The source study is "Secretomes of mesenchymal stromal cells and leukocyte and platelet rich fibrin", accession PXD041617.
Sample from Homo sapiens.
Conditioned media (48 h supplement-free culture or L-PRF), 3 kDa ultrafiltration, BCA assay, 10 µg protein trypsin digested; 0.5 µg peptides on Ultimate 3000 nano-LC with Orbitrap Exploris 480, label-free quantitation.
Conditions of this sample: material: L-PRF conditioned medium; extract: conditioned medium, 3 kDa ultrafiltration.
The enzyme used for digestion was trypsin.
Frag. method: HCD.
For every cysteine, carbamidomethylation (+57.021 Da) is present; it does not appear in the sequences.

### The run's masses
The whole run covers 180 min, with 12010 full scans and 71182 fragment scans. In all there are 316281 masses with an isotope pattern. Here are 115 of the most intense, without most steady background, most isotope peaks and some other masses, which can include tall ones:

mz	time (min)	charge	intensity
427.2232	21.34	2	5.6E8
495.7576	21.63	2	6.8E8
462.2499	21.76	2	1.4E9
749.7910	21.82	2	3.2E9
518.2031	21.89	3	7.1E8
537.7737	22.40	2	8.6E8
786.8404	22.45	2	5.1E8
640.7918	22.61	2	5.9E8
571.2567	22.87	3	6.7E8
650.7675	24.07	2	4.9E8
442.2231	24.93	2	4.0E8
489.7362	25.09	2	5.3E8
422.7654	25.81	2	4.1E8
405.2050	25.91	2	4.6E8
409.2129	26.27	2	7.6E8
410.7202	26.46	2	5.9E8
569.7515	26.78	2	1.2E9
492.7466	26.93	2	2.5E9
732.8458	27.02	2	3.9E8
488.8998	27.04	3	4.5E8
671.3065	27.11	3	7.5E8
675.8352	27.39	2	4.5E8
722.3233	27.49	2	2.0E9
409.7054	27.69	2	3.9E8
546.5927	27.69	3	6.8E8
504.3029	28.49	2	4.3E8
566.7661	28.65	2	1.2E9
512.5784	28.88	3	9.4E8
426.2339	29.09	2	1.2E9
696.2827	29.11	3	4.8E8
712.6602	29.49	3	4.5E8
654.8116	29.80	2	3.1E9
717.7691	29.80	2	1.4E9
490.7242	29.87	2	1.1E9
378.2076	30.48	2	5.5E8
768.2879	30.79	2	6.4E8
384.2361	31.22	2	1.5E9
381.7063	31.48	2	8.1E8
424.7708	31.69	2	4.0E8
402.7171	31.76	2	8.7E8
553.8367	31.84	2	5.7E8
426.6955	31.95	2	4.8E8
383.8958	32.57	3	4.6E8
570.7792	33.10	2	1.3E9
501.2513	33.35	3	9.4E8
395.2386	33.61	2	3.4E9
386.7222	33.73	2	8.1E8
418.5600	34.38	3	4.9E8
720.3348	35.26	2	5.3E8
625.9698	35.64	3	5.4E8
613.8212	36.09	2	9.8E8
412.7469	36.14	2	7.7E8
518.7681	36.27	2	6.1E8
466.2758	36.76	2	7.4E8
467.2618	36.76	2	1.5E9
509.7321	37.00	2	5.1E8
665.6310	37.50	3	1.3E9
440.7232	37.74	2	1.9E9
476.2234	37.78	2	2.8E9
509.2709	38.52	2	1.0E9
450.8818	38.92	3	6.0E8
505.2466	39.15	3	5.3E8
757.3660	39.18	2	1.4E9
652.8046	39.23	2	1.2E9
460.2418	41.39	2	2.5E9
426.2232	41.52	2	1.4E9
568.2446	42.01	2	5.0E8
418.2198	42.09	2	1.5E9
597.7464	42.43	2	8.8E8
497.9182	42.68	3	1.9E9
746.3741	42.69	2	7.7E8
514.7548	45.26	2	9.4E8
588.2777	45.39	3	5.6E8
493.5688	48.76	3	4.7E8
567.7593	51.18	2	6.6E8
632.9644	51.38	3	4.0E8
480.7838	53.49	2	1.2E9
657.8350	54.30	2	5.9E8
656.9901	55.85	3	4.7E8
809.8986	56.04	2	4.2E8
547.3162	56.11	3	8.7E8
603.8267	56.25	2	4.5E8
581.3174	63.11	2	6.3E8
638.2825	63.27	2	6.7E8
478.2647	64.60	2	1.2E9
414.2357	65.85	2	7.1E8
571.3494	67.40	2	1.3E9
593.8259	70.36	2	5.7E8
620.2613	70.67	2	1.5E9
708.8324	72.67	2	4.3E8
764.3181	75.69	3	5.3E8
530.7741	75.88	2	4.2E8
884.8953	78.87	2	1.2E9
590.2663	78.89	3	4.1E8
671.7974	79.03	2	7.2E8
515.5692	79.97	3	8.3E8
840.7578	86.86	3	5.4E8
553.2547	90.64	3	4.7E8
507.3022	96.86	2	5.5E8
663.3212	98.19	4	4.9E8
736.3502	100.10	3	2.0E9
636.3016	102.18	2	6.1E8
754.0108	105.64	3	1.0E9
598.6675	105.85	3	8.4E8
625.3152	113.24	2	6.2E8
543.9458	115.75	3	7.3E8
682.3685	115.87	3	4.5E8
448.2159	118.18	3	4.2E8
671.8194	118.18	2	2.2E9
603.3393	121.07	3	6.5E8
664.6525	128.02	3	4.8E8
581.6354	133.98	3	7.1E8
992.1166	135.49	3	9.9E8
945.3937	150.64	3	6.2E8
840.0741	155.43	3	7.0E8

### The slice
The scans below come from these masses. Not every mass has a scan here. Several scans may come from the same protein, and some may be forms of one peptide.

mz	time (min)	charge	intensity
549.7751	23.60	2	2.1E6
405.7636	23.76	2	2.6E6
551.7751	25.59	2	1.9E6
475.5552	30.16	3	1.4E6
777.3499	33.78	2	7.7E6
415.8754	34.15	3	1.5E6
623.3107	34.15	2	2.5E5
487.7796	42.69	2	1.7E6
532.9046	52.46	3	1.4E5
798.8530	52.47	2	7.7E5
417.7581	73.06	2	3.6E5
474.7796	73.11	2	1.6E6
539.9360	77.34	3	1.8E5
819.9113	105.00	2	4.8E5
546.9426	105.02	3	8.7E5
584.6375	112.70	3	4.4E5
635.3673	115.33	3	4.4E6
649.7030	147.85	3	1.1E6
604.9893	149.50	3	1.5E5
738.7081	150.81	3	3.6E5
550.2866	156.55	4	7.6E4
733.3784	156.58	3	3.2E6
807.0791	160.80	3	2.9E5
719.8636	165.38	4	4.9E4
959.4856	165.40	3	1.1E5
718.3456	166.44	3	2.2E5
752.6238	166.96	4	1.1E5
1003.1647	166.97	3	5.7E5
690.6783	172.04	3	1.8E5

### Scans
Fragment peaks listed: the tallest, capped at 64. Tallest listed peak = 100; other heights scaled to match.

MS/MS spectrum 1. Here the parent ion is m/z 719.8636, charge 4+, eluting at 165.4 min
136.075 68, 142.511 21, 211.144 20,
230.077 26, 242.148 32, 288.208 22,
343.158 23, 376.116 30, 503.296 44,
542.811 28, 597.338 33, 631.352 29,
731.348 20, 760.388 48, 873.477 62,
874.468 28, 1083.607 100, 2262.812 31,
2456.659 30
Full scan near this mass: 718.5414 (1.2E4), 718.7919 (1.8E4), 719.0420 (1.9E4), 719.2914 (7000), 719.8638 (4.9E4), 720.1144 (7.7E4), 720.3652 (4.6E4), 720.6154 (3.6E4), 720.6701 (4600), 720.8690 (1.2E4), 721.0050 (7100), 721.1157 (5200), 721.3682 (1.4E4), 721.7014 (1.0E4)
Potential peptides:
1. SEQLNDLTYDMEILQPLLEQGASLR, 90%
Interpreted peaks: 136.075: Y immonium; 211.144: int PL; 230.077: int ND; 242.148: int QL; 288.208: y2; 343.158: int LND; 376.116: int DME; 503.296: y5; 597.338: y11-H2O^2; 631.352: y6; 760.388: y7; 873.477: y8; 1083.607: y10

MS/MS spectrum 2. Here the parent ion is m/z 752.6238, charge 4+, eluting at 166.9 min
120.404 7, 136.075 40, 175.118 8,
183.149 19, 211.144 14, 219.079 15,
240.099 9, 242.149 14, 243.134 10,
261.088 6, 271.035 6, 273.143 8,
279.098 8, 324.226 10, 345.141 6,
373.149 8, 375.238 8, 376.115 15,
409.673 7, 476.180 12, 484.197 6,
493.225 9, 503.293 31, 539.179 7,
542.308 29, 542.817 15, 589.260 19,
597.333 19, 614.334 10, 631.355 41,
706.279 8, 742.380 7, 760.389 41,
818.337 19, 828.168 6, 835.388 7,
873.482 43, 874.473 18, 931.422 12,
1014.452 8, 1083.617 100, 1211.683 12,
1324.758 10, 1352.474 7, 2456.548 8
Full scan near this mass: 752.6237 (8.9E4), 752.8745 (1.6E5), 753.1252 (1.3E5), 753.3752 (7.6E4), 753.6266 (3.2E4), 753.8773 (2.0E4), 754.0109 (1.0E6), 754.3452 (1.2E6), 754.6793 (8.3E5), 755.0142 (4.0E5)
Against scan 1, the neutral mass is about 131.04 Da heavier. Recurring here: that scan's y5, y6, y7, y8 and y10.
Potential peptides:
1. MSEQLNDLTYDMEILQPLLEQGASLR, 99%
Interpreted peaks: 136.075: Y immonium; 175.118: y1; 183.149: int PL-CO; 211.144: int PL; 219.079: b2; 242.149: int QL; 243.134: int EI; 261.088: int ME; 279.098: int YD; 324.226: int PLL; 345.141: int SEQ; 375.238: y3; 376.115: int DME; 476.180: b4; 493.225: int DLTY; 503.293: y5; 539.179: int YDME; 542.308: y10^2; 589.260: b5; 597.333: y11-H2O^2; 614.334: y6-NH3; 631.355: y6; 742.380: y7-H2O; 760.389: y7; 818.337: b7; 873.482: y8; 931.422: b8; 1014.452: b9-H2O; 1083.617: y10; 1211.683: y11; 1324.758: y12

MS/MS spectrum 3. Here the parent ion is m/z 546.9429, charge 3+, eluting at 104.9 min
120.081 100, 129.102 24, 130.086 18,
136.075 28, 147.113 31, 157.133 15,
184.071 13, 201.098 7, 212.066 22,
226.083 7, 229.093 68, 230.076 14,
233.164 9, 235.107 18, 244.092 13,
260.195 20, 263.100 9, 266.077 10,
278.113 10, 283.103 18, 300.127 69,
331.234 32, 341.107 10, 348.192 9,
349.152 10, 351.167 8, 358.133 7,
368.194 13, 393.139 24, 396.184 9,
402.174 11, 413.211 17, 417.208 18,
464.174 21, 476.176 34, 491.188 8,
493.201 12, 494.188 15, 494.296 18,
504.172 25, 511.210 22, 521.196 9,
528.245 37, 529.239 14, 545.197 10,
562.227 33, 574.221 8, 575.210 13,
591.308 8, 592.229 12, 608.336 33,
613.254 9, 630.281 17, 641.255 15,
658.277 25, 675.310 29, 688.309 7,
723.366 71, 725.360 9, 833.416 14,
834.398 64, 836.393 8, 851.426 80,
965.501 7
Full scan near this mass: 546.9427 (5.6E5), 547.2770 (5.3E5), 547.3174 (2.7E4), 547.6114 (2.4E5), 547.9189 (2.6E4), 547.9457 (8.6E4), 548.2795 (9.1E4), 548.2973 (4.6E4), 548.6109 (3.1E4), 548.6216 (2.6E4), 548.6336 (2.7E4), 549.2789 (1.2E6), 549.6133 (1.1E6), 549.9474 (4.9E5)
Potential peptides:
1. NNAIDFIQDNYALK, 99%
Interpreted peaks: 120.081: F immonium; 129.102: y1-H2O; 130.086: y1-NH3; 136.075: Y immonium; 147.113: y1; 201.098: a2; 212.066: b2-NH3; 229.093: b2; 230.076: int DN; 235.107: int YA; 244.092: int QD; 260.195: y2; 263.100: int DF; 278.113: int NY; 283.103: b3-NH3; 300.127: b3; 331.234: y3; 348.192: int YAL; 349.152: int NYA; 358.133: int QDN; 393.139: int DNY; 396.184: b4-NH3; 413.211: b4; 417.208: y7-H2O^2; 464.174: int DNYA; 494.296: y4; 511.210: b5-NH3; 521.196: int QDNY; 528.245: b5; 591.308: y5-NH3; 608.336: y5; 658.277: b6-NH3; 675.310: b6; 723.366: y6; 833.416: y7-H2O; 834.398: y7-NH3; 851.426: y7

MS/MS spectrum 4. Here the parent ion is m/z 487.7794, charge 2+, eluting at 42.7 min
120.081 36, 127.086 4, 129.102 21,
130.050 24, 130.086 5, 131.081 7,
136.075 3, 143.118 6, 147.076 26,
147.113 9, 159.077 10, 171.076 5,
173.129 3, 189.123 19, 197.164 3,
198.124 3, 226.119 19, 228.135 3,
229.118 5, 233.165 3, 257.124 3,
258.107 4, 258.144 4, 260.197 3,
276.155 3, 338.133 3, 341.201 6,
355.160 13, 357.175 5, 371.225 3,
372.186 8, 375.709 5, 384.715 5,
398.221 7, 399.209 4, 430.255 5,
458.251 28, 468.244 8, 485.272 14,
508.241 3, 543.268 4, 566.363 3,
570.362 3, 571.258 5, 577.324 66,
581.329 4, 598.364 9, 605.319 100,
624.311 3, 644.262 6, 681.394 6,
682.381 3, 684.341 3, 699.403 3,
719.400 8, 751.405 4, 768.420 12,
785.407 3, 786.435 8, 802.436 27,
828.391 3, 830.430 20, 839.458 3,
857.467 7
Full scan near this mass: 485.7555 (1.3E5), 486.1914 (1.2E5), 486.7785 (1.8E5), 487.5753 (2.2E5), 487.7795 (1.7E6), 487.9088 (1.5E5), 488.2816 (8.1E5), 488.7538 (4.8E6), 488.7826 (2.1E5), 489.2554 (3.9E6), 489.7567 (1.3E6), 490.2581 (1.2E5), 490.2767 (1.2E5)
Potential peptides:
1. KIENLTSAV, 99%
Interpreted peaks: 189.123: y2; 258.144: y3-H2O; 276.155: y3; 341.201: b6-H2O^2; 371.225: b3; 384.715: b7-H2O^2; 468.244: b4-NH3; 485.272: b4; 581.329: b5-NH3; 681.394: b6-H2O; 682.381: b6-NH3; 699.403: b6; 768.420: b7-H2O; 786.435: b7; 839.458: b8-H2O; 857.467: b8

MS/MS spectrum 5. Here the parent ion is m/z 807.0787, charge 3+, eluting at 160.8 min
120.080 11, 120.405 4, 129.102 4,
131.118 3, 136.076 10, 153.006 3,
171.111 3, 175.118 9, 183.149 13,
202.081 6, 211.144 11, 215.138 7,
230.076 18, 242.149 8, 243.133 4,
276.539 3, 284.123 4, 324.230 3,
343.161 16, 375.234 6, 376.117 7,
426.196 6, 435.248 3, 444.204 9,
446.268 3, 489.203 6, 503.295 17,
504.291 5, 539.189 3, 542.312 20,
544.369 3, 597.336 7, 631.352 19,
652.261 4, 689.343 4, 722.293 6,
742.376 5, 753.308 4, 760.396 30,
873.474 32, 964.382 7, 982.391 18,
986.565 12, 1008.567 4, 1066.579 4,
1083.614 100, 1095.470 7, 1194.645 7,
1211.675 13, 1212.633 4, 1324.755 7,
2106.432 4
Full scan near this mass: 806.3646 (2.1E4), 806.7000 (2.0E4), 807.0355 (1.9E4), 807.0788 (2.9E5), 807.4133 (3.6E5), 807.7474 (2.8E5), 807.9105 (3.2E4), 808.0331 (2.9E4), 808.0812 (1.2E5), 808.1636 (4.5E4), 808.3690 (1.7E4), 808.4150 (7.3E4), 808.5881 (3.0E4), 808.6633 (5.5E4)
Against scan 1, the neutral mass is about 457.21 Da lighter. Shared peaks include that scan's y5, y6, y7, y8 and y10.
Potential peptides:
1. NDLTYDMEILQPLLEQGASLR, 99%
Interpreted peaks: 136.076: Y immonium; 175.118: y1; 183.149: int PL-CO; 202.081: a2; 211.144: int PL; 215.138: int LT; 230.076: b2; 242.149: int LQ; 243.133: int EI; 324.230: int PLL; 343.161: b3; 375.234: y3; 376.117: int DME; 426.196: b4-H2O; 444.204: b4; 446.268: y4; 489.203: int DMEI; 503.295: y5; 542.312: y10^2; 597.336: y11-H2O^2; 631.352: y6; 722.293: b6; 742.376: y7-H2O; 760.396: y7; 873.474: y8; 964.382: b8-H2O; 982.391: b8; 986.565: y9; 1066.579: y10-NH3; 1083.614: y10; 1095.470: b9; 1194.645: y11-NH3; 1211.675: y11; 1324.755: y12

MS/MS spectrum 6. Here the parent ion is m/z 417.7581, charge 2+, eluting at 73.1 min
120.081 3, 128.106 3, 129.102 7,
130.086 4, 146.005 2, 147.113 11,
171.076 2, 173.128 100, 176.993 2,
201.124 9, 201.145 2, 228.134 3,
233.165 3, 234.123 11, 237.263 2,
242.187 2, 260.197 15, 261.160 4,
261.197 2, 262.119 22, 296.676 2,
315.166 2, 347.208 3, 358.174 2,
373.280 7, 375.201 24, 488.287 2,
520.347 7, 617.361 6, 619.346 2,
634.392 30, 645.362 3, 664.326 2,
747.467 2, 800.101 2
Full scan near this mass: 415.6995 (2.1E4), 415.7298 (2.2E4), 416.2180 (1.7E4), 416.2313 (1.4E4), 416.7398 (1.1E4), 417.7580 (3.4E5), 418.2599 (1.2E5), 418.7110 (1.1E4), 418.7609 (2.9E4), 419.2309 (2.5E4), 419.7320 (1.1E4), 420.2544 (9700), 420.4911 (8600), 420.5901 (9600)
Potential peptides:
1. SLNFIIK, 99%
Interpreted peaks: 120.081: F immonium; 129.102: y1-H2O; 130.086: y1-NH3; 147.113: y1; 173.128: a2; 201.124: b2; 228.134: int LN; 233.165: int FI-CO; 234.123: int NF-CO; 242.187: y2-H2O; 260.197: y2; 261.160: int FI; 262.119: int NF; 315.166: b3; 373.280: y3; 375.201: int LNF; 488.287: int LNFI; 520.347: y4; 617.361: y5-NH3; 634.392: y5; 747.467: y6

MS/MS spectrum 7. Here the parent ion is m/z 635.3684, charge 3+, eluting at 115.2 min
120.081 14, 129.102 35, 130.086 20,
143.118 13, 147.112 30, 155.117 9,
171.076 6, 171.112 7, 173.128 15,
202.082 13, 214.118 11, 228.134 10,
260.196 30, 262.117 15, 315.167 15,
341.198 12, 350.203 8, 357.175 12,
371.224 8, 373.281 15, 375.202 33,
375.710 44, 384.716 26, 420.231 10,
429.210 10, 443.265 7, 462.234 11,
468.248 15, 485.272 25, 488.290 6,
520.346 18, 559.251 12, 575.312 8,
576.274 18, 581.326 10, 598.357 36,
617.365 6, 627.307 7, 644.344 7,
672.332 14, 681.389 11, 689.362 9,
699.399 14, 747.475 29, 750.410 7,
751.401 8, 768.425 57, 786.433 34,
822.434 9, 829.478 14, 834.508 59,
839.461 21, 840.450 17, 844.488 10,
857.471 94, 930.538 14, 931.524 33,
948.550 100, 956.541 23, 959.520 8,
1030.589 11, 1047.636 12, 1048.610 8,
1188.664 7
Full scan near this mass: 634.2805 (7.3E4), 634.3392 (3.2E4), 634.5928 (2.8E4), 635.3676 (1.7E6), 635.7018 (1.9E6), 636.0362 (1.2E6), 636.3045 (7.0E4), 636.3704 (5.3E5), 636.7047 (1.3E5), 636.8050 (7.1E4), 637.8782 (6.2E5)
Against scan 4, this peptide measures about 929.54 Da heavier. Recurring here: that scan's b3, b4, b6, b7 and b8.
Potential peptides:
1. KIENLTSAVNSLNFIIK, 99%
Interpreted peaks: 120.081: F immonium; 129.102: y1-H2O; 130.086: y1-NH3; 143.118: int AV-CO; 147.112: y1; 171.112: int AV; 202.082: int NS; 214.118: int VN; 228.134: int NL; 260.196: y2; 262.117: int NF; 315.167: int NSL; 341.198: b6-H2O^2; 350.203: b6^2; 357.175: int IEN; 371.224: b3; 373.281: y3; 375.202: int LNF; 384.716: b7-H2O^2; 420.231: b8-H2O^2; 429.210: int NSLN; 462.234: int SLNF; 468.248: b4-NH3; 485.272: b4; 520.346: y4; 581.326: b5-NH3; 598.357: b5; 617.365: y5-NH3; 681.389: b6-H2O; 699.399: b6; 747.475: y6; 768.425: b7-H2O; 786.433: b7; 829.478: a8; 834.508: y7; 839.461: b8-H2O; 840.450: b8-NH3; 857.471: b8; 930.538: y8-H2O; 931.524: y8-NH3; 948.550: y8; 956.541: b9; 1030.589: y9-NH3; 1188.664: y11-NH3

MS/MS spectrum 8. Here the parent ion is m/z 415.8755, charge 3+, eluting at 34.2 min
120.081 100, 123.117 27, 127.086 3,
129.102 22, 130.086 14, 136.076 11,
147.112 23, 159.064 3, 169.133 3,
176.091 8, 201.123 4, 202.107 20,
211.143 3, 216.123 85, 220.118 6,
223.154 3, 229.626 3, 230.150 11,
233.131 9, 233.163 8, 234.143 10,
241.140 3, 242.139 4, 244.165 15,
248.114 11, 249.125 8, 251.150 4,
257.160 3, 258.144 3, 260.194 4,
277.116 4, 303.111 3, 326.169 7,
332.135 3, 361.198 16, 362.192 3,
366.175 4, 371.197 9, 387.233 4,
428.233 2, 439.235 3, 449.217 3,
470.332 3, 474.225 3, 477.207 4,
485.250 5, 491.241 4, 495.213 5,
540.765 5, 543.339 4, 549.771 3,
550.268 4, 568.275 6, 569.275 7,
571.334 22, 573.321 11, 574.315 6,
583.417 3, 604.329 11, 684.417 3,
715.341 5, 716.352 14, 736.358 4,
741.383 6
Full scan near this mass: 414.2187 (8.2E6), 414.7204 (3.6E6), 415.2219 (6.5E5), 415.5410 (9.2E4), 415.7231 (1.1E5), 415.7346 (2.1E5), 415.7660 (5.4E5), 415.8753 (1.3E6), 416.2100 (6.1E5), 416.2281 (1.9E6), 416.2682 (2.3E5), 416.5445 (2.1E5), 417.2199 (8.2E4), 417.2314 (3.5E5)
Potential peptides:
1. FEDLHIQESK, 99%
Interpreted peaks: 120.081: F immonium; 129.102: y1-H2O; 130.086: y1-NH3; 147.112: y1; 234.143: y2; 249.125: a2; 277.116: b2; 362.192: y6-H2O^2; 366.175: int DLH; 371.197: y6^2; 485.250: y8^2; 491.241: y4; 495.213: int EDLH; 540.765: y9-H2O^2; 549.771: y9^2; 550.268: y9^2 13C; 604.329: y5; 741.383: y6

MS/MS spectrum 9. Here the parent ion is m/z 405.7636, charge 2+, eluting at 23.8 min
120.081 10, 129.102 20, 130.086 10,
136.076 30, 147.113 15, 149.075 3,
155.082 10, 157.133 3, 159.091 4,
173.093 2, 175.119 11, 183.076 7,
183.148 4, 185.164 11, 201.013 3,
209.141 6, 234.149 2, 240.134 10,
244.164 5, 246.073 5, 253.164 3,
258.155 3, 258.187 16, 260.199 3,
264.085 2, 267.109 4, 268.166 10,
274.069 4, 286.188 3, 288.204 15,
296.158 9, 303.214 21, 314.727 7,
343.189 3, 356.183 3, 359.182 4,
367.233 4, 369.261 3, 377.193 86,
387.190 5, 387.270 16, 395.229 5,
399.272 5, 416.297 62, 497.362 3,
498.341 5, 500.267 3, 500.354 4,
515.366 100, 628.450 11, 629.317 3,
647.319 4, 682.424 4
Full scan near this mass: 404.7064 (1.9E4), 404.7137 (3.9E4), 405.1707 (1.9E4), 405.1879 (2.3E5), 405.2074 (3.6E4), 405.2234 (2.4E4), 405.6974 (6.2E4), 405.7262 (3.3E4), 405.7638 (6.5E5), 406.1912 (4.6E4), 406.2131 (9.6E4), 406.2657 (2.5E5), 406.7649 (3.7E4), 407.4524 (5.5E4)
Potential peptides:
1. [Glu->pyro-Glu]-EAIVIRK, 75%
Interpreted peaks: 129.102: y1-H2O; 130.086: y1-NH3; 147.113: y1; 155.082: a2; 183.076: b2; 258.187: y4^2; 268.166: a3; 286.188: y2-NH3; 296.158: b3; 303.214: y2; 314.727: y5^2; 367.233: a4; 369.261: int VIR; 395.229: b4; 399.272: y3-NH3; 416.297: y3; 498.341: y4-NH3; 515.366: y4; 628.450: y5

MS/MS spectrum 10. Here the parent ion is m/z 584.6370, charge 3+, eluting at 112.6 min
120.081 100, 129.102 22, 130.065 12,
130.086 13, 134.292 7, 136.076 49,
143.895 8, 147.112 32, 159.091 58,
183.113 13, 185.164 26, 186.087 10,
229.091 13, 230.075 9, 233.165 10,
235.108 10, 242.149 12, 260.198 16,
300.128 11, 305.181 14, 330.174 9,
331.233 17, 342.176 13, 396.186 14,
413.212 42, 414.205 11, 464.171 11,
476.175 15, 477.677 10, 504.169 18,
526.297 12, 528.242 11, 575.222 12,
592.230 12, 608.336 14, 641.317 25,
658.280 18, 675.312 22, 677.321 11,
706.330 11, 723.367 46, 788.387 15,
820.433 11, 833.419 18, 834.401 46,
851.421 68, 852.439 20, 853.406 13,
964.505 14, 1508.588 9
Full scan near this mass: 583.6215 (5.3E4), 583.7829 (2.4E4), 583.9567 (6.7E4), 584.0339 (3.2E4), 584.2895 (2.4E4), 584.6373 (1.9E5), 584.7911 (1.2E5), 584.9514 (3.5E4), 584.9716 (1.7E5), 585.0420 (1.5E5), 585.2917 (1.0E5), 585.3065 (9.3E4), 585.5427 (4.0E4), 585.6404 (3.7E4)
Relative to scan 3, the neutral mass is about 113.08 Da heavier. Shared peaks include scan 3's y1, y2, y3, y5, y6 and y7. Shifted by that mass: that scan's b2 to 342.176 (b3 here), b3 to 413.212 (b4 here), b4 to 526.297 (b5 here), b5 to 641.317 (b6 here), b6 to 788.387 (b7 here).
Potential peptides:
1. INNAIDFIQDNYALK, 99%
Interpreted peaks: 120.081: F immonium; 129.102: y1-H2O; 130.086: y1-NH3; 136.076: Y immonium; 147.112: y1; 186.087: int NA; 229.091: int NN; 230.075: int DN; 235.108: int YA; 242.149: int IQ; 260.198: y2; 300.128: int NNA; 331.233: y3; 342.176: b3; 396.186: b4-NH3; 413.212: b4; 526.297: b5; 608.336: y5; 641.317: b6; 706.330: y6-NH3; 723.367: y6; 788.387: b7; 833.419: y7-H2O; 834.401: y7-NH3; 851.421: y7; 964.505: y8

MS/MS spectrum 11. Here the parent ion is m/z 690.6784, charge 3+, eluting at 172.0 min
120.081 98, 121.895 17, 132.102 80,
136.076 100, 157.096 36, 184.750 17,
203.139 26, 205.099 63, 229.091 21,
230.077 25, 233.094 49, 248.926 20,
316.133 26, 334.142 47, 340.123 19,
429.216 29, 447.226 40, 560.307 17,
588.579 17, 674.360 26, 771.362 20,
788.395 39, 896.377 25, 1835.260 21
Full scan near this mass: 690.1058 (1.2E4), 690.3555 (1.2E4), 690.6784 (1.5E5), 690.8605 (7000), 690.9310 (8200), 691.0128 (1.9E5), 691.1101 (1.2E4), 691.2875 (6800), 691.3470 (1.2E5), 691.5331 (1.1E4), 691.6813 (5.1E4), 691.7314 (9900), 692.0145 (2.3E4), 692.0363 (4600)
Potential peptides:
1. TMTIINNAIDFIQDNYAL, 90%
Interpreted peaks: 120.081: F immonium; 132.102: y1; 136.076: Y immonium; 203.139: y2; 205.099: a2; 229.091: int NN; 230.077: int DN; 233.094: b2; 316.133: b3-H2O; 334.142: b3; 429.216: b4-H2O; 447.226: b4; 560.307: b5; 674.360: b6; 771.362: b7-NH3; 788.395: b7

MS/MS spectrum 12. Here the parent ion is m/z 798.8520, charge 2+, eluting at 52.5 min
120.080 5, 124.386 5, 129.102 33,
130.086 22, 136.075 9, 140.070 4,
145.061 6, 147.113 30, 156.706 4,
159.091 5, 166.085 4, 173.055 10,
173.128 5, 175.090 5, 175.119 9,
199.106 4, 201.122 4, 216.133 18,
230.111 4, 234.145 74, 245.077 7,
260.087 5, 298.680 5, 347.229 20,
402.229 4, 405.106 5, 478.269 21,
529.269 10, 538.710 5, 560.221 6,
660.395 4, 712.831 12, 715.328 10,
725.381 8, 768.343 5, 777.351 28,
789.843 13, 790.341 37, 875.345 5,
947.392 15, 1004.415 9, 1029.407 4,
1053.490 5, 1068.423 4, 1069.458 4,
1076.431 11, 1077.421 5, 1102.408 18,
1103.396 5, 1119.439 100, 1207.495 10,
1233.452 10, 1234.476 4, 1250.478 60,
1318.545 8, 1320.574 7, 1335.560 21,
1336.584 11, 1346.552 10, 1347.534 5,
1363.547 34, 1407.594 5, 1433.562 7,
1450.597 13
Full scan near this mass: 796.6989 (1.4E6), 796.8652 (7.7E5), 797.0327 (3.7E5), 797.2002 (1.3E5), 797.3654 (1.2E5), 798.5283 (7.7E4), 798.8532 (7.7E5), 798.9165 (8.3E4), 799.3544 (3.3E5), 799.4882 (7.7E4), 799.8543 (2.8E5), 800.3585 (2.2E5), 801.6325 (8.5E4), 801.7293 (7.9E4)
Potential peptides:
1. [Carbamyl]-ESLRGECEDMLSK, 90%
Interpreted peaks: 129.102: y1-H2O; 130.086: y1-NH3; 145.061: a1; 147.113: y1; 173.055: b1; 173.128: int SL-CO; 201.122: int SL; 216.133: y2-H2O; 234.145: y2; 245.077: int ED; 260.087: b2; 347.229: y3; 405.106: int CED; 478.269: y4; 529.269: b4; 560.221: b9^2; 712.831: y12^2; 715.328: b6; 789.843: prec-H2O^2; 790.341: prec-NH3^2; 1004.415: b8; 1068.423: y9; 1102.408: b9-NH3; 1119.439: b9; 1207.495: y10-NH3; 1233.452: b10-NH3; 1250.478: b10; 1320.574: y11-NH3; 1335.560: a11; 1346.552: b11-NH3; 1363.547: b11; 1433.562: b12-NH3; 1450.597: b12

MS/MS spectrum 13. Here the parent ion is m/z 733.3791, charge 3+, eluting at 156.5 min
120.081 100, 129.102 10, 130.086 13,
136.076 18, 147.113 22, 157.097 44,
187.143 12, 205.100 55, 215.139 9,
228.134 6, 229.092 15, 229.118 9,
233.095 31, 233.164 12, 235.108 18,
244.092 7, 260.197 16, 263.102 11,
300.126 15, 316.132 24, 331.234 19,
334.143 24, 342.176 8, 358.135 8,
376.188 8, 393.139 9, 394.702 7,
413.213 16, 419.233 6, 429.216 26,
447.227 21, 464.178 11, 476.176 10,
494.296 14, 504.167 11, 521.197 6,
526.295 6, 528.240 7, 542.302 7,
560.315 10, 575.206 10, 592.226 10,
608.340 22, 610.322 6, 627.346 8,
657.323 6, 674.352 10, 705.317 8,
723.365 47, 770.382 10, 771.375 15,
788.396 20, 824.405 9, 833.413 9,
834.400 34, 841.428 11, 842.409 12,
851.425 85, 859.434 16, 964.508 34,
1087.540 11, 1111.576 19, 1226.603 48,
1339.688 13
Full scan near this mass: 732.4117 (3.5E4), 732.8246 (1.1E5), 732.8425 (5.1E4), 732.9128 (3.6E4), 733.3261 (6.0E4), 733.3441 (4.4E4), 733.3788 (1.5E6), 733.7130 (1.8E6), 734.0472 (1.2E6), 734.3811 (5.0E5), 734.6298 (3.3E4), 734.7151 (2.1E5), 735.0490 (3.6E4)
Against scan 11, the neutral mass is about 128.10 Da heavier. The peaks in common include scan 11's b2, b3, b4, b5, b6 and b7. Moved by the same mass: scan 11's y1 to 260.197 (y2 here), y2 to 331.234 (y3 here).
Potential peptides:
1. TMTIINNAIDFIQDNYALK, 99%
Interpreted peaks: 120.081: F immonium; 129.102: y1-H2O; 130.086: y1-NH3; 136.076: Y immonium; 147.113: y1; 187.143: int TI-CO; 205.100: a2; 215.139: int TI; 228.134: int IN; 229.092: int NN; 229.118: int ID; 233.095: b2; 235.108: int YA; 244.092: int QD; 260.197: y2; 263.102: int DF; 316.132: b3-H2O; 331.234: y3; 334.143: b3; 342.176: int INN; 358.135: int QDN; 376.188: int IDF; 393.139: int DNY; 413.213: int INNA; 419.233: a4; 429.216: b4-H2O; 447.227: b4; 464.178: int DNYA; 494.296: y4; 521.197: int QDNY; 542.302: b5-H2O; 560.315: b5; 608.340: y5; 657.323: b6-NH3; 674.352: b6; 723.365: y6; 770.382: b7-H2O; 771.375: b7-NH3; 788.396: b7; 833.413: y7-H2O; 834.400: y7-NH3; 841.428: b8-H2O; 842.409: b8-NH3; 851.425: y7; 859.434: b8; 964.508: y8; 1087.540: b10; 1111.576: y9; 1226.603: y10; 1339.688: y11

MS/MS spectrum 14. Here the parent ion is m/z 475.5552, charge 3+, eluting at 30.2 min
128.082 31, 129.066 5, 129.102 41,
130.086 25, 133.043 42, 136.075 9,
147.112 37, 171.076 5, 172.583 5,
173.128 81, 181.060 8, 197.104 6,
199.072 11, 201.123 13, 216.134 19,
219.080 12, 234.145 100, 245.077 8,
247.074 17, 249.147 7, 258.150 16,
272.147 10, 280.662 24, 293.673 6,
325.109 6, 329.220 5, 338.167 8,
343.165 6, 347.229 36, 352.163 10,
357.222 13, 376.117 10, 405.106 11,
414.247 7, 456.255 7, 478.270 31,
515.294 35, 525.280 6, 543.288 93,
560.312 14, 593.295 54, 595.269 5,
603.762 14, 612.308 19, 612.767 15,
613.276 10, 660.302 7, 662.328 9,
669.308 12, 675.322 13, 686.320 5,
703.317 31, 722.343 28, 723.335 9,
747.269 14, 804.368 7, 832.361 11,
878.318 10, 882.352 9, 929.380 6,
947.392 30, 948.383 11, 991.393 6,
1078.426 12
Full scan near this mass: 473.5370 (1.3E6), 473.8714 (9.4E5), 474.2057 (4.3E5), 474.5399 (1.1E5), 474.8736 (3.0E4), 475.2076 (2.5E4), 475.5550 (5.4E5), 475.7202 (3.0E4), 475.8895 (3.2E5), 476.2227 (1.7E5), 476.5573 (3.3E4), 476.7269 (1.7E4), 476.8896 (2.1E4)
Compared with scan 12, this peptide measures about 172.05 Da lighter. Recurring here: scan 12's y1, y2, y3 and y4. Moved by the same mass: that scan's b4 to 357.222 (b3 here), b6 to 543.288 (b5 here), b8 to 832.361 (b7 here), b9 to 947.392 (b8 here), b10 to 1078.426 (b9 here).
Potential peptides:
1. SLRGECEDMLSK, 99%
Interpreted peaks: 129.102: y1-H2O; 130.086: y1-NH3; 133.043: C(cam) immonium; 147.112: y1; 173.128: a2; 201.123: b2; 216.134: y2-H2O; 219.080: int DM-CO; 234.145: y2; 245.077: int ED; 247.074: int DM; 272.147: b5^2; 329.220: y3-H2O; 347.229: y3; 352.163: b6^2; 357.222: b3; 376.117: int EDM; 405.106: int CED; 414.247: b4; 456.255: int LRGE; 478.270: y4; 515.294: a5; 525.280: b5-H2O; 543.288: b5; 593.295: y5; 603.762: y10-H2O^2; 612.767: y10^2; 660.302: y11-H2O^2; 669.308: y11^2; 675.322: a6; 703.317: b6; 722.343: y6; 804.368: a7; 832.361: b7; 929.380: b8-H2O; 947.392: b8; 1078.426: b9

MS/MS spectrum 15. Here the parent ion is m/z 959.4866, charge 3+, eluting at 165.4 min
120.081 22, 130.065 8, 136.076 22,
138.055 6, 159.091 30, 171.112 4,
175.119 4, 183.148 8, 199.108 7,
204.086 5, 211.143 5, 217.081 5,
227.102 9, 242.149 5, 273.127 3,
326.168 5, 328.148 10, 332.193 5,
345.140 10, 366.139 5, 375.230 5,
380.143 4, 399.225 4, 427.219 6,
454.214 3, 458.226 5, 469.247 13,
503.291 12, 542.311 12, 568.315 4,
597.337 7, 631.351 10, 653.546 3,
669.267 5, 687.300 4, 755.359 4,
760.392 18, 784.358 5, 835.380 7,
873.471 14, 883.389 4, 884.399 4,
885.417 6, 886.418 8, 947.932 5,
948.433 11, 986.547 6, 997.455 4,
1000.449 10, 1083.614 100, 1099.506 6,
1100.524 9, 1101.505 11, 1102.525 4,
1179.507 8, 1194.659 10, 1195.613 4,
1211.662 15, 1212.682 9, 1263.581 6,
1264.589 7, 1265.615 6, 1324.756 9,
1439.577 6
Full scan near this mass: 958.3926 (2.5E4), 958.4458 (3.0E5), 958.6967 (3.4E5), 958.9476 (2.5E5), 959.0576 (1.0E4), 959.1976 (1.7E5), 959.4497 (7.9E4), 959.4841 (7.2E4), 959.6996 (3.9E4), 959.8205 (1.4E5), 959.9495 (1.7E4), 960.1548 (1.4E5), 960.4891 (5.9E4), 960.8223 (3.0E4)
Same neutral mass as scan 1, at another charge and at about the same time. Shared peaks include scan 1's y5, y6, y7, y8 and y10.
Potential peptides:
1. SEQLNDLTYDMEILQPLLEQGASLR, 99%
Interpreted peaks: 136.076: Y immonium; 175.119: y1; 183.148: int PL-CO; 211.143: int PL; 217.081: b2; 242.149: int QL; 345.140: b3; 375.230: y3; 380.143: int TYD; 458.226: b4; 503.291: y5; 542.311: y10^2; 597.337: y11-H2O^2; 631.351: y6; 687.300: b6; 760.392: y7; 873.471: y8; 884.399: b8-NH3; 986.547: y9; 1083.614: y10; 1179.507: b10; 1194.659: y11-NH3; 1211.662: y11; 1324.756: y12; 1439.577: b12

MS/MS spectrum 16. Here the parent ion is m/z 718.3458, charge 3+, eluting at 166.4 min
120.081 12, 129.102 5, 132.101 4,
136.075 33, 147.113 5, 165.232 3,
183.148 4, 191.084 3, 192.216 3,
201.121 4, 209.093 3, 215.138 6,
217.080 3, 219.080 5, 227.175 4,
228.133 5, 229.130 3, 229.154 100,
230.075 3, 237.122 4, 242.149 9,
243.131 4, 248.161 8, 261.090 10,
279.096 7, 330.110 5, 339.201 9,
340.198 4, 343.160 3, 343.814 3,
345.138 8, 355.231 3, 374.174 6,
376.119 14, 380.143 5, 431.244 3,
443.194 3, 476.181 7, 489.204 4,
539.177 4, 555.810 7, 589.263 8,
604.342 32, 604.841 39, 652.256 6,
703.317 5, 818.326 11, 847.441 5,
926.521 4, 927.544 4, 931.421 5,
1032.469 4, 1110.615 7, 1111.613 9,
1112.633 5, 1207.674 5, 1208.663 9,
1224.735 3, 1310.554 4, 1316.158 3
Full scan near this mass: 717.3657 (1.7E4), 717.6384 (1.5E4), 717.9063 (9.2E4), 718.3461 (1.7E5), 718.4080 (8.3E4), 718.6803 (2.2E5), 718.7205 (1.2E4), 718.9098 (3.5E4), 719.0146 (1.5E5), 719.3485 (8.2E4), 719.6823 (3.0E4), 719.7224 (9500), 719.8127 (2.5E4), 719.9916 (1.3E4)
Relative to scan 2, this peptide measures about 854.45 Da lighter. The peaks in common include that scan's b2, b4, b5, b7 and b8.
Potential peptides:
1. MSEQLNDLTYDMEILQPL, 99%
Interpreted peaks: 132.101: y1; 136.075: Y immonium; 191.084: a2; 219.080: b2; 229.154: y2; 330.110: b3-H2O; 339.201: y3-H2O; 343.160: int LND; 345.138: int SEQ; 355.231: int ILQ; 374.174: int MEI; 376.119: int DME; 380.143: int TYD; 476.181: b4; 489.204: int DMEI; 539.177: int YDME; 589.263: b5; 703.317: b6; 818.326: b7; 931.421: b8; 1032.469: b9; 1310.554: b11

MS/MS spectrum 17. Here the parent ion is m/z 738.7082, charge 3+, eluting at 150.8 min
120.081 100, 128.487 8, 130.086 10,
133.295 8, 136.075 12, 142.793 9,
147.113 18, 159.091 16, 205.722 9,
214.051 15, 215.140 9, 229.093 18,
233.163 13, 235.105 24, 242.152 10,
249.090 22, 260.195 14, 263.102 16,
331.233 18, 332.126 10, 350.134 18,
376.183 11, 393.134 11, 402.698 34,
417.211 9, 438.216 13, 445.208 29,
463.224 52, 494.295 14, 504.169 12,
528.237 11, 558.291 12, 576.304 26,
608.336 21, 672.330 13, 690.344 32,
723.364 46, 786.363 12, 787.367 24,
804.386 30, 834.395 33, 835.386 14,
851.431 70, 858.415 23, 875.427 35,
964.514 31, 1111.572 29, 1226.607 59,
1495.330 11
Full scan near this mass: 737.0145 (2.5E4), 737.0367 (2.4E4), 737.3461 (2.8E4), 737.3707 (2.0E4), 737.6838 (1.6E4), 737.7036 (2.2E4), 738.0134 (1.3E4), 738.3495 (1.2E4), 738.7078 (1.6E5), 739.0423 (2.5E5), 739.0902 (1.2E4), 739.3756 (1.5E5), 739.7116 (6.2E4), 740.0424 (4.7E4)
Compared with scan 13, the neutral mass is about 15.99 Da heavier. Shared peaks include scan 13's y3, y4, y5, y6, y7, y8, y9 and y10. Shifted by that mass: that scan's b2 to 249.090, b3 to 350.134, b4 to 463.224, b5 to 576.304, b6 to 690.344.
Potential peptides:
1. TM[Oxidation]TIINNAIDFIQDNYALK, 99%
Interpreted peaks: 120.081: F immonium; 130.086: y1-NH3; 136.075: Y immonium; 147.113: y1; 215.140: int TI; 229.093: int NN; 235.105: int YA; 249.090: b2; 260.195: y2; 263.102: int DF; 331.233: y3; 332.126: b3-H2O; 350.134: b3; 376.183: int IDF; 417.211: y7-H2O^2; 445.208: b4-H2O; 463.224: b4; 494.295: y4; 558.291: b5-H2O; 576.304: b5; 608.336: y5; 672.330: b6-H2O; 690.344: b6; 723.364: y6; 787.367: b7-NH3; 804.386: b7; 834.395: y7-NH3; 851.431: y7; 858.415: b8-NH3; 875.427: b8; 964.514: y8; 1111.572: y9; 1226.607: y10

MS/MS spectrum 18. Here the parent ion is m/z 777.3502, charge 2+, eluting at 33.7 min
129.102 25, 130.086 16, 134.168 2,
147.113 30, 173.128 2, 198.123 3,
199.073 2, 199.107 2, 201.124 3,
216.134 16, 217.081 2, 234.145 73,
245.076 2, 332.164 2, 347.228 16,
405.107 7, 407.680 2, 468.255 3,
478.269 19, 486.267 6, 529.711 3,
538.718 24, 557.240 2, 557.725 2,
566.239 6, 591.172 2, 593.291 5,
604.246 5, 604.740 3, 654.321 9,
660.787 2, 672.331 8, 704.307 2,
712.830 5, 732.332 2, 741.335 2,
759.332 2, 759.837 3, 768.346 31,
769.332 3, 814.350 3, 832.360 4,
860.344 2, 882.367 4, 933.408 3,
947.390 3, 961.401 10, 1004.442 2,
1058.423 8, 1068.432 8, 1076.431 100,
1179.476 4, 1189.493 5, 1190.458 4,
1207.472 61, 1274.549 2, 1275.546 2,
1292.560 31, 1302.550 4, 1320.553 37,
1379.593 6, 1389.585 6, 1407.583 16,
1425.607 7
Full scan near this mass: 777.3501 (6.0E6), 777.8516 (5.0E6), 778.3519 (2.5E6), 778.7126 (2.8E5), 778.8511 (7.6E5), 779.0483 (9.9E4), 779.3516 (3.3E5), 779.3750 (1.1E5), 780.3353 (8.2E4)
Against scan 12, the neutral mass is about 43.00 Da lighter. The peaks in common include that scan's y1, y2, y3, y4, y9 and y12^2. Shifted by that mass: that scan's b2 to 217.081, b4 to 486.267, b6 to 672.331, b8 to 961.401, b9 to 1076.431.
Potential peptides:
1. ESLRGECEDMLSK, 99%
Interpreted peaks: 129.102: y1-H2O; 130.086: y1-NH3; 147.113: y1; 173.128: int SL-CO; 199.073: b2-H2O; 201.124: int SL; 216.134: y2-H2O; 217.081: b2; 234.145: y2; 245.076: int ED; 332.164: int MLS; 347.228: y3; 405.107: int CED; 407.680: b7-H2O^2; 468.255: b4-H2O; 478.269: y4; 486.267: b4; 529.711: b9-H2O^2; 538.718: b9^2; 593.291: y5; 654.321: b6-H2O; 660.787: b11^2; 672.331: b6; 712.830: y12^2; 768.346: prec-H2O^2; 814.350: b7-H2O; 832.360: b7; 882.367: y7; 933.408: a8; 961.401: b8; 1058.423: b9-H2O; 1068.432: y9; 1076.431: b9; 1179.476: a10; 1207.472: b10; 1292.560: a11; 1302.550: b11-H2O; 1320.553: b11; 1379.593: a12; 1389.585: b12-H2O; 1407.583: b12

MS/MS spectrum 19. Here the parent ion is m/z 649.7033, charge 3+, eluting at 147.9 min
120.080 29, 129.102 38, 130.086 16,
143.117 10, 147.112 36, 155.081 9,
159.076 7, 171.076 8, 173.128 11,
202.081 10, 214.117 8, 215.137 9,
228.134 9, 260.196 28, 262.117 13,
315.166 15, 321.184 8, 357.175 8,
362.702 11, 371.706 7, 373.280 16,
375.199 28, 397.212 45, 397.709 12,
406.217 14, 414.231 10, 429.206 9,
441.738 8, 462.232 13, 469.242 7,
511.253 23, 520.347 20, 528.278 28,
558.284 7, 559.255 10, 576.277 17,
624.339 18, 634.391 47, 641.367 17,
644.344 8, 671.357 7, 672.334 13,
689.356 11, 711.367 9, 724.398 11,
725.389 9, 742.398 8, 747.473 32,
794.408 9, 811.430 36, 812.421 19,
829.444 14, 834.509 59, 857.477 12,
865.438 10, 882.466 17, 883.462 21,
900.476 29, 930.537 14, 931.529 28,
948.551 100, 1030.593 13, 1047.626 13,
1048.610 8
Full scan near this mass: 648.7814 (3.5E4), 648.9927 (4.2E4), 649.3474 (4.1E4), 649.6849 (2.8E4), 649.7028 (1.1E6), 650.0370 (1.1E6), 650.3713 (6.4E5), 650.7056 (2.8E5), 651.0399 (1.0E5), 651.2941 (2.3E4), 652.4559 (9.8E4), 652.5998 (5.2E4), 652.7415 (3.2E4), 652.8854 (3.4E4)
Against scan 7, the neutral mass is about 43.00 Da heavier. Recurring here: scan 7's y1, y2, y3, y4, y6, y7 and y8. Shifted by that mass, divided by the ion's charge: scan 7's b3 to 414.231, b4 to 528.278, b5 to 641.367, b6 to 742.398, b6^2 to 371.706.
Potential peptides:
1. [Carbamyl]-KIENLTSAVNSLNFIIK, 90%
Interpreted peaks: 120.080: F immonium; 129.102: y1-H2O; 130.086: y1-NH3; 147.112: y1; 159.076: int SA; 202.081: int NS; 214.117: int VN; 215.137: int LT; 228.134: int NL; 260.196: y2; 262.117: int NF; 315.166: int NSL; 321.184: b5^2; 357.175: int IEN; 362.702: b6-H2O^2; 371.706: b6^2; 373.280: y3; 375.199: int LNF; 397.212: b3-NH3; 406.217: b7-H2O^2; 414.231: b3; 429.206: int NSLN; 441.738: b8-H2O^2; 462.232: int SLNF; 511.253: b4-NH3; 520.347: y4; 528.278: b4; 624.339: b5-NH3; 634.391: y5; 641.367: b5; 724.398: b6-H2O; 725.389: b6-NH3; 742.398: b6; 747.473: y6; 811.430: b7-H2O; 812.421: b7-NH3; 829.444: b7; 834.509: y7; 882.466: b8-H2O; 883.462: b8-NH3; 900.476: b8; 930.537: y8-H2O; 931.529: y8-NH3; 948.551: y8; 1030.593: y9-NH3; 1047.626: y9

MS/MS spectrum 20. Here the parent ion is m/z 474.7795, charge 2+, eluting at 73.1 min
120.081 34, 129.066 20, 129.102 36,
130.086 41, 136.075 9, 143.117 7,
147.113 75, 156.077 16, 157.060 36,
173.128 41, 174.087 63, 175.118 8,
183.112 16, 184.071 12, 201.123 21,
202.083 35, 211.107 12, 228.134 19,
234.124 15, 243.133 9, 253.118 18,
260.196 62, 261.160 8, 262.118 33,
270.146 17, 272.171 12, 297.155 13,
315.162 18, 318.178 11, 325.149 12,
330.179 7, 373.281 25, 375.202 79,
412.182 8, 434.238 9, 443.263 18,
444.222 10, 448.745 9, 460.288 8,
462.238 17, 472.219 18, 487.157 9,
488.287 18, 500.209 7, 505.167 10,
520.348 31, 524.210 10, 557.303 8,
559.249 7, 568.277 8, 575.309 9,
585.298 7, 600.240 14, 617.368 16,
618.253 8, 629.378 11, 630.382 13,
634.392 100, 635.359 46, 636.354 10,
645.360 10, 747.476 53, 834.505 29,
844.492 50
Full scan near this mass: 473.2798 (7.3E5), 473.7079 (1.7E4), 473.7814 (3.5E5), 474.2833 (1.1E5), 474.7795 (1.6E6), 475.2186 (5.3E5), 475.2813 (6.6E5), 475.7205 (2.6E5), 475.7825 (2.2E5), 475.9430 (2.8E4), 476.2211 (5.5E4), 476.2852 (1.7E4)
Relative to scan 6, the neutral mass is about 114.04 Da heavier. The peaks in common include scan 6's y1, y2, y3, y4, y5 and y6. Moved by the same mass: scan 6's b2 to 315.162 (b3 here).
Potential peptides:
1. NSLNFIIK, 99%
Interpreted peaks: 120.081: F immonium; 129.102: y1-H2O; 130.086: y1-NH3; 147.113: y1; 173.128: int SL-CO; 174.087: a2; 183.112: int SL-H2O; 184.071: b2-H2O; 201.123: int SL; 202.083: b2; 228.134: int LN; 234.124: int NF-CO; 260.196: y2; 261.160: int FI; 262.118: int NF; 297.155: b3-H2O; 315.162: b3; 373.281: y3; 375.202: int LNF; 412.182: b4-NH3; 488.287: int LNFI; 520.348: y4; 559.249: b5-NH3; 617.368: y5-NH3; 634.392: y5; 747.476: y6; 834.505: y7

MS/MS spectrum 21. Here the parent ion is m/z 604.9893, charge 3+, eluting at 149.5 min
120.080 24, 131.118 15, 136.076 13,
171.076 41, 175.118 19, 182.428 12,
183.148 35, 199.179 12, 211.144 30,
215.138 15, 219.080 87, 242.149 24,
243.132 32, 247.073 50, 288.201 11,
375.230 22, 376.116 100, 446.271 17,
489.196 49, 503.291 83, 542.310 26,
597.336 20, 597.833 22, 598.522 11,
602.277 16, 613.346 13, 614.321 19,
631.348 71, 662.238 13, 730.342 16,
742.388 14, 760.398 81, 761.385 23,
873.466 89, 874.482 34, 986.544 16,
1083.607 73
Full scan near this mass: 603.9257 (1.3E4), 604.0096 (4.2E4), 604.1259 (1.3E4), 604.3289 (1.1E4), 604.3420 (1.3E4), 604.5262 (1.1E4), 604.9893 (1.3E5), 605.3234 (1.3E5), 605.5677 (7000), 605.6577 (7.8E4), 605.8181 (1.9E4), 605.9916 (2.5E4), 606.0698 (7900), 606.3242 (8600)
Compared with scan 5, this peptide measures about 606.27 Da lighter. Shared peaks include that scan's y4, y5, y6, y7, y8, y9, y10 and y10^2. Moved by the same mass: scan 5's b8 to 376.116 (b3 here), b9 to 489.196 (b4 here).
Potential peptides:
1. DMEILQPLLEQGASLR, 99%
Interpreted peaks: 175.118: y1; 183.148: int PL-CO; 211.144: int PL; 215.138: int EI-CO; 219.080: a2; 242.149: int LQ; 243.132: int EI; 247.073: b2; 288.201: y2; 375.230: y3; 376.116: b3; 446.271: y4; 489.196: b4; 503.291: y5; 542.310: y10^2; 597.336: y11-H2O^2; 597.833: y11-NH3^2; 602.277: b5; 613.346: y6-H2O; 614.321: y6-NH3; 631.348: y6; 730.342: b6; 742.388: y7-H2O; 760.398: y7; 873.466: y8; 986.544: y9; 1083.607: y10

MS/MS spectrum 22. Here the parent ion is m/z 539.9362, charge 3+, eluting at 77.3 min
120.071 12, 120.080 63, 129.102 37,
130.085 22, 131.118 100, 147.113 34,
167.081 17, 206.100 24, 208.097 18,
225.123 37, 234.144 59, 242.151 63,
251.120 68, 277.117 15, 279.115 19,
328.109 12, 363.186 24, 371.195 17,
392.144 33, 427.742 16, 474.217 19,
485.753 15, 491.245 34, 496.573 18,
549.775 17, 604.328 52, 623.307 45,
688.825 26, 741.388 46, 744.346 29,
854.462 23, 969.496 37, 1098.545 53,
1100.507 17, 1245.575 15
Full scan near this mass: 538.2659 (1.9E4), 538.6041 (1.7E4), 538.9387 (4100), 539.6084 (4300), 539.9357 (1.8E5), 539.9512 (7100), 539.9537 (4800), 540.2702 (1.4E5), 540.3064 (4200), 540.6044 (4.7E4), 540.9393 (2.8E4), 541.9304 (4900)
Compared with scan 8, this peptide measures about 372.18 Da heavier. The peaks in common include that scan's y1, y2, y4, y5, y6, y6^2 and y9^2.
Potential peptides:
1. LQMFEDLHIQESK, 99%
Interpreted peaks: 120.080: F immonium; 129.102: y1-H2O; 130.085: y1-NH3; 147.113: y1; 225.123: b2-NH3; 234.144: y2; 242.151: b2; 251.120: int MF-CO; 277.117: int FE; 279.115: int MF; 363.186: y3; 371.195: y6^2; 392.144: int FED; 427.742: y7^2; 474.217: y4-NH3; 491.245: y4; 549.775: y9^2; 604.328: y5; 623.307: y10^2; 688.825: y11^2; 741.388: y6; 744.346: y12-NH3^2; 854.462: y7; 969.496: y8; 1098.545: y9

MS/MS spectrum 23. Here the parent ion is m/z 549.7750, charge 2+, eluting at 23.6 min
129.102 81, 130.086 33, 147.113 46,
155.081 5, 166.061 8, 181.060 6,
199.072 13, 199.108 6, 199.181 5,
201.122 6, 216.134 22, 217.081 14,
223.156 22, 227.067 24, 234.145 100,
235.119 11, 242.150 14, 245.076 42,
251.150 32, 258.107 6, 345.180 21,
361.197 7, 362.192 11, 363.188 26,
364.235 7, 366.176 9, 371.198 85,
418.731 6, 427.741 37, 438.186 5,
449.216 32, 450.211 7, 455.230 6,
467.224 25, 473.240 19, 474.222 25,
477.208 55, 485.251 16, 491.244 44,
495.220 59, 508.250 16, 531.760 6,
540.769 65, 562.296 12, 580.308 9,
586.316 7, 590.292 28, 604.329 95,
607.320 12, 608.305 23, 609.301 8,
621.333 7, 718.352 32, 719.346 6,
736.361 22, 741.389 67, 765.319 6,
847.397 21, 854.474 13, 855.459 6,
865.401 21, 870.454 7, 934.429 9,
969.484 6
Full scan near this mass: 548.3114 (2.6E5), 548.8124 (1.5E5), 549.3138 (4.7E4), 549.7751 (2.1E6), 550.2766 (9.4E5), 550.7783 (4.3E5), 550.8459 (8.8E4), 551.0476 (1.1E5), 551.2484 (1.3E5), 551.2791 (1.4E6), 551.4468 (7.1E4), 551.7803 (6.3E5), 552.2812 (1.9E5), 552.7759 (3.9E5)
Compared with scan 8, the neutral mass is about 147.07 Da lighter. Recurring here: scan 8's y1, y2, y4, y5, y6, y6^2 and y8^2.
Potential peptides:
1. EDLHIQESK, 99%
Interpreted peaks: 129.102: y1-H2O; 130.086: y1-NH3; 147.113: y1; 216.134: y2-H2O; 217.081: a2; 223.156: int LH-CO; 227.067: b2-H2O; 234.145: y2; 242.150: int IQ; 245.076: b2; 251.150: int LH; 258.107: int QE; 345.180: y3-H2O; 362.192: y6-H2O^2; 363.188: y3; 364.235: int LHI; 366.176: int DLH; 371.198: y6^2; 418.731: y7-H2O^2; 427.741: y7^2; 467.224: a4; 473.240: y4-H2O; 474.222: y4-NH3; 477.208: b4-H2O; 485.251: y8^2; 491.244: y4; 495.220: b4; 508.250: int HIQE; 540.769: prec-H2O^2; 580.308: a5; 586.316: y5-H2O; 590.292: b5-H2O; 604.329: y5; 608.305: b5; 718.352: b6-H2O; 736.361: b6; 741.389: y6; 847.397: b7-H2O; 854.474: y7; 865.401: b7; 934.429: b8-H2O

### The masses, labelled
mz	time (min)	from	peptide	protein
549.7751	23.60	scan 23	EDLHIQESK	MMRN1
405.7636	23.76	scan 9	[Glu->pyro-Glu]-EAIVIRK (uncertain)	MMRN1, if the peptide is right
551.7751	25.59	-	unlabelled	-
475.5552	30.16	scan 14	SLRGECEDMLSK	MMRN1
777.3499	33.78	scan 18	ESLRGECEDMLSK	MMRN1
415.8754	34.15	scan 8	FEDLHIQESK	MMRN1
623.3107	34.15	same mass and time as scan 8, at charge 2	FEDLHIQESK	MMRN1
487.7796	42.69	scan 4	KIENLTSAV	MMRN1
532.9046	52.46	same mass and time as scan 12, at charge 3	[Carbamyl]-ESLRGECEDMLSK	MMRN1
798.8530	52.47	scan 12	[Carbamyl]-ESLRGECEDMLSK	MMRN1
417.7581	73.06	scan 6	SLNFIIK	MMRN1
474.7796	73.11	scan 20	NSLNFIIK	MMRN1
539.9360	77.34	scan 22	LQMFEDLHIQESK	MMRN1
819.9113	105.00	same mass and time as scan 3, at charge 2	NNAIDFIQDNYALK	MMRN1
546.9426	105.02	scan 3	NNAIDFIQDNYALK	MMRN1
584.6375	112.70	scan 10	INNAIDFIQDNYALK	MMRN1
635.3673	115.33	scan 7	KIENLTSAVNSLNFIIK	MMRN1
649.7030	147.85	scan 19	[Carbamyl]-KIENLTSAVNSLNFIIK	MMRN1
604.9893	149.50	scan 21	DMEILQPLLEQGASLR	MMRN1
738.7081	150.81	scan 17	TM[Oxidation]TIINNAIDFIQDNYALK	MMRN1
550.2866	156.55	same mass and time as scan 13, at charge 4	TMTIINNAIDFIQDNYALK	MMRN1
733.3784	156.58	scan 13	TMTIINNAIDFIQDNYALK	MMRN1
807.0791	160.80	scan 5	NDLTYDMEILQPLLEQGASLR	MMRN1
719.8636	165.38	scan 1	SEQLNDLTYDMEILQPLLEQGASLR	MMRN1
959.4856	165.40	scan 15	SEQLNDLTYDMEILQPLLEQGASLR	MMRN1
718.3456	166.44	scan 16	MSEQLNDLTYDMEILQPL	MMRN1
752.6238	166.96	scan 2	MSEQLNDLTYDMEILQPLLEQGASLR	MMRN1
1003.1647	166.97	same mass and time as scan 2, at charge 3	MSEQLNDLTYDMEILQPLLEQGASLR	MMRN1
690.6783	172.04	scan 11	TMTIINNAIDFIQDNYAL	MMRN1

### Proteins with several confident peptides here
- Scans 1, 2, 3, 4, 5, 6, 7, 8, 10, 11, 12, 13, 14, 15, 16, 17, 18, 19, 20, 21, 22 and 23: 18 peptides of Multimerin-1 (MMRN1, Q13201). These scans cover residues 561-573, 586-598, 635-660, 677-693 and 731-749 of its 1228 residues. Scan 9 may belong here too.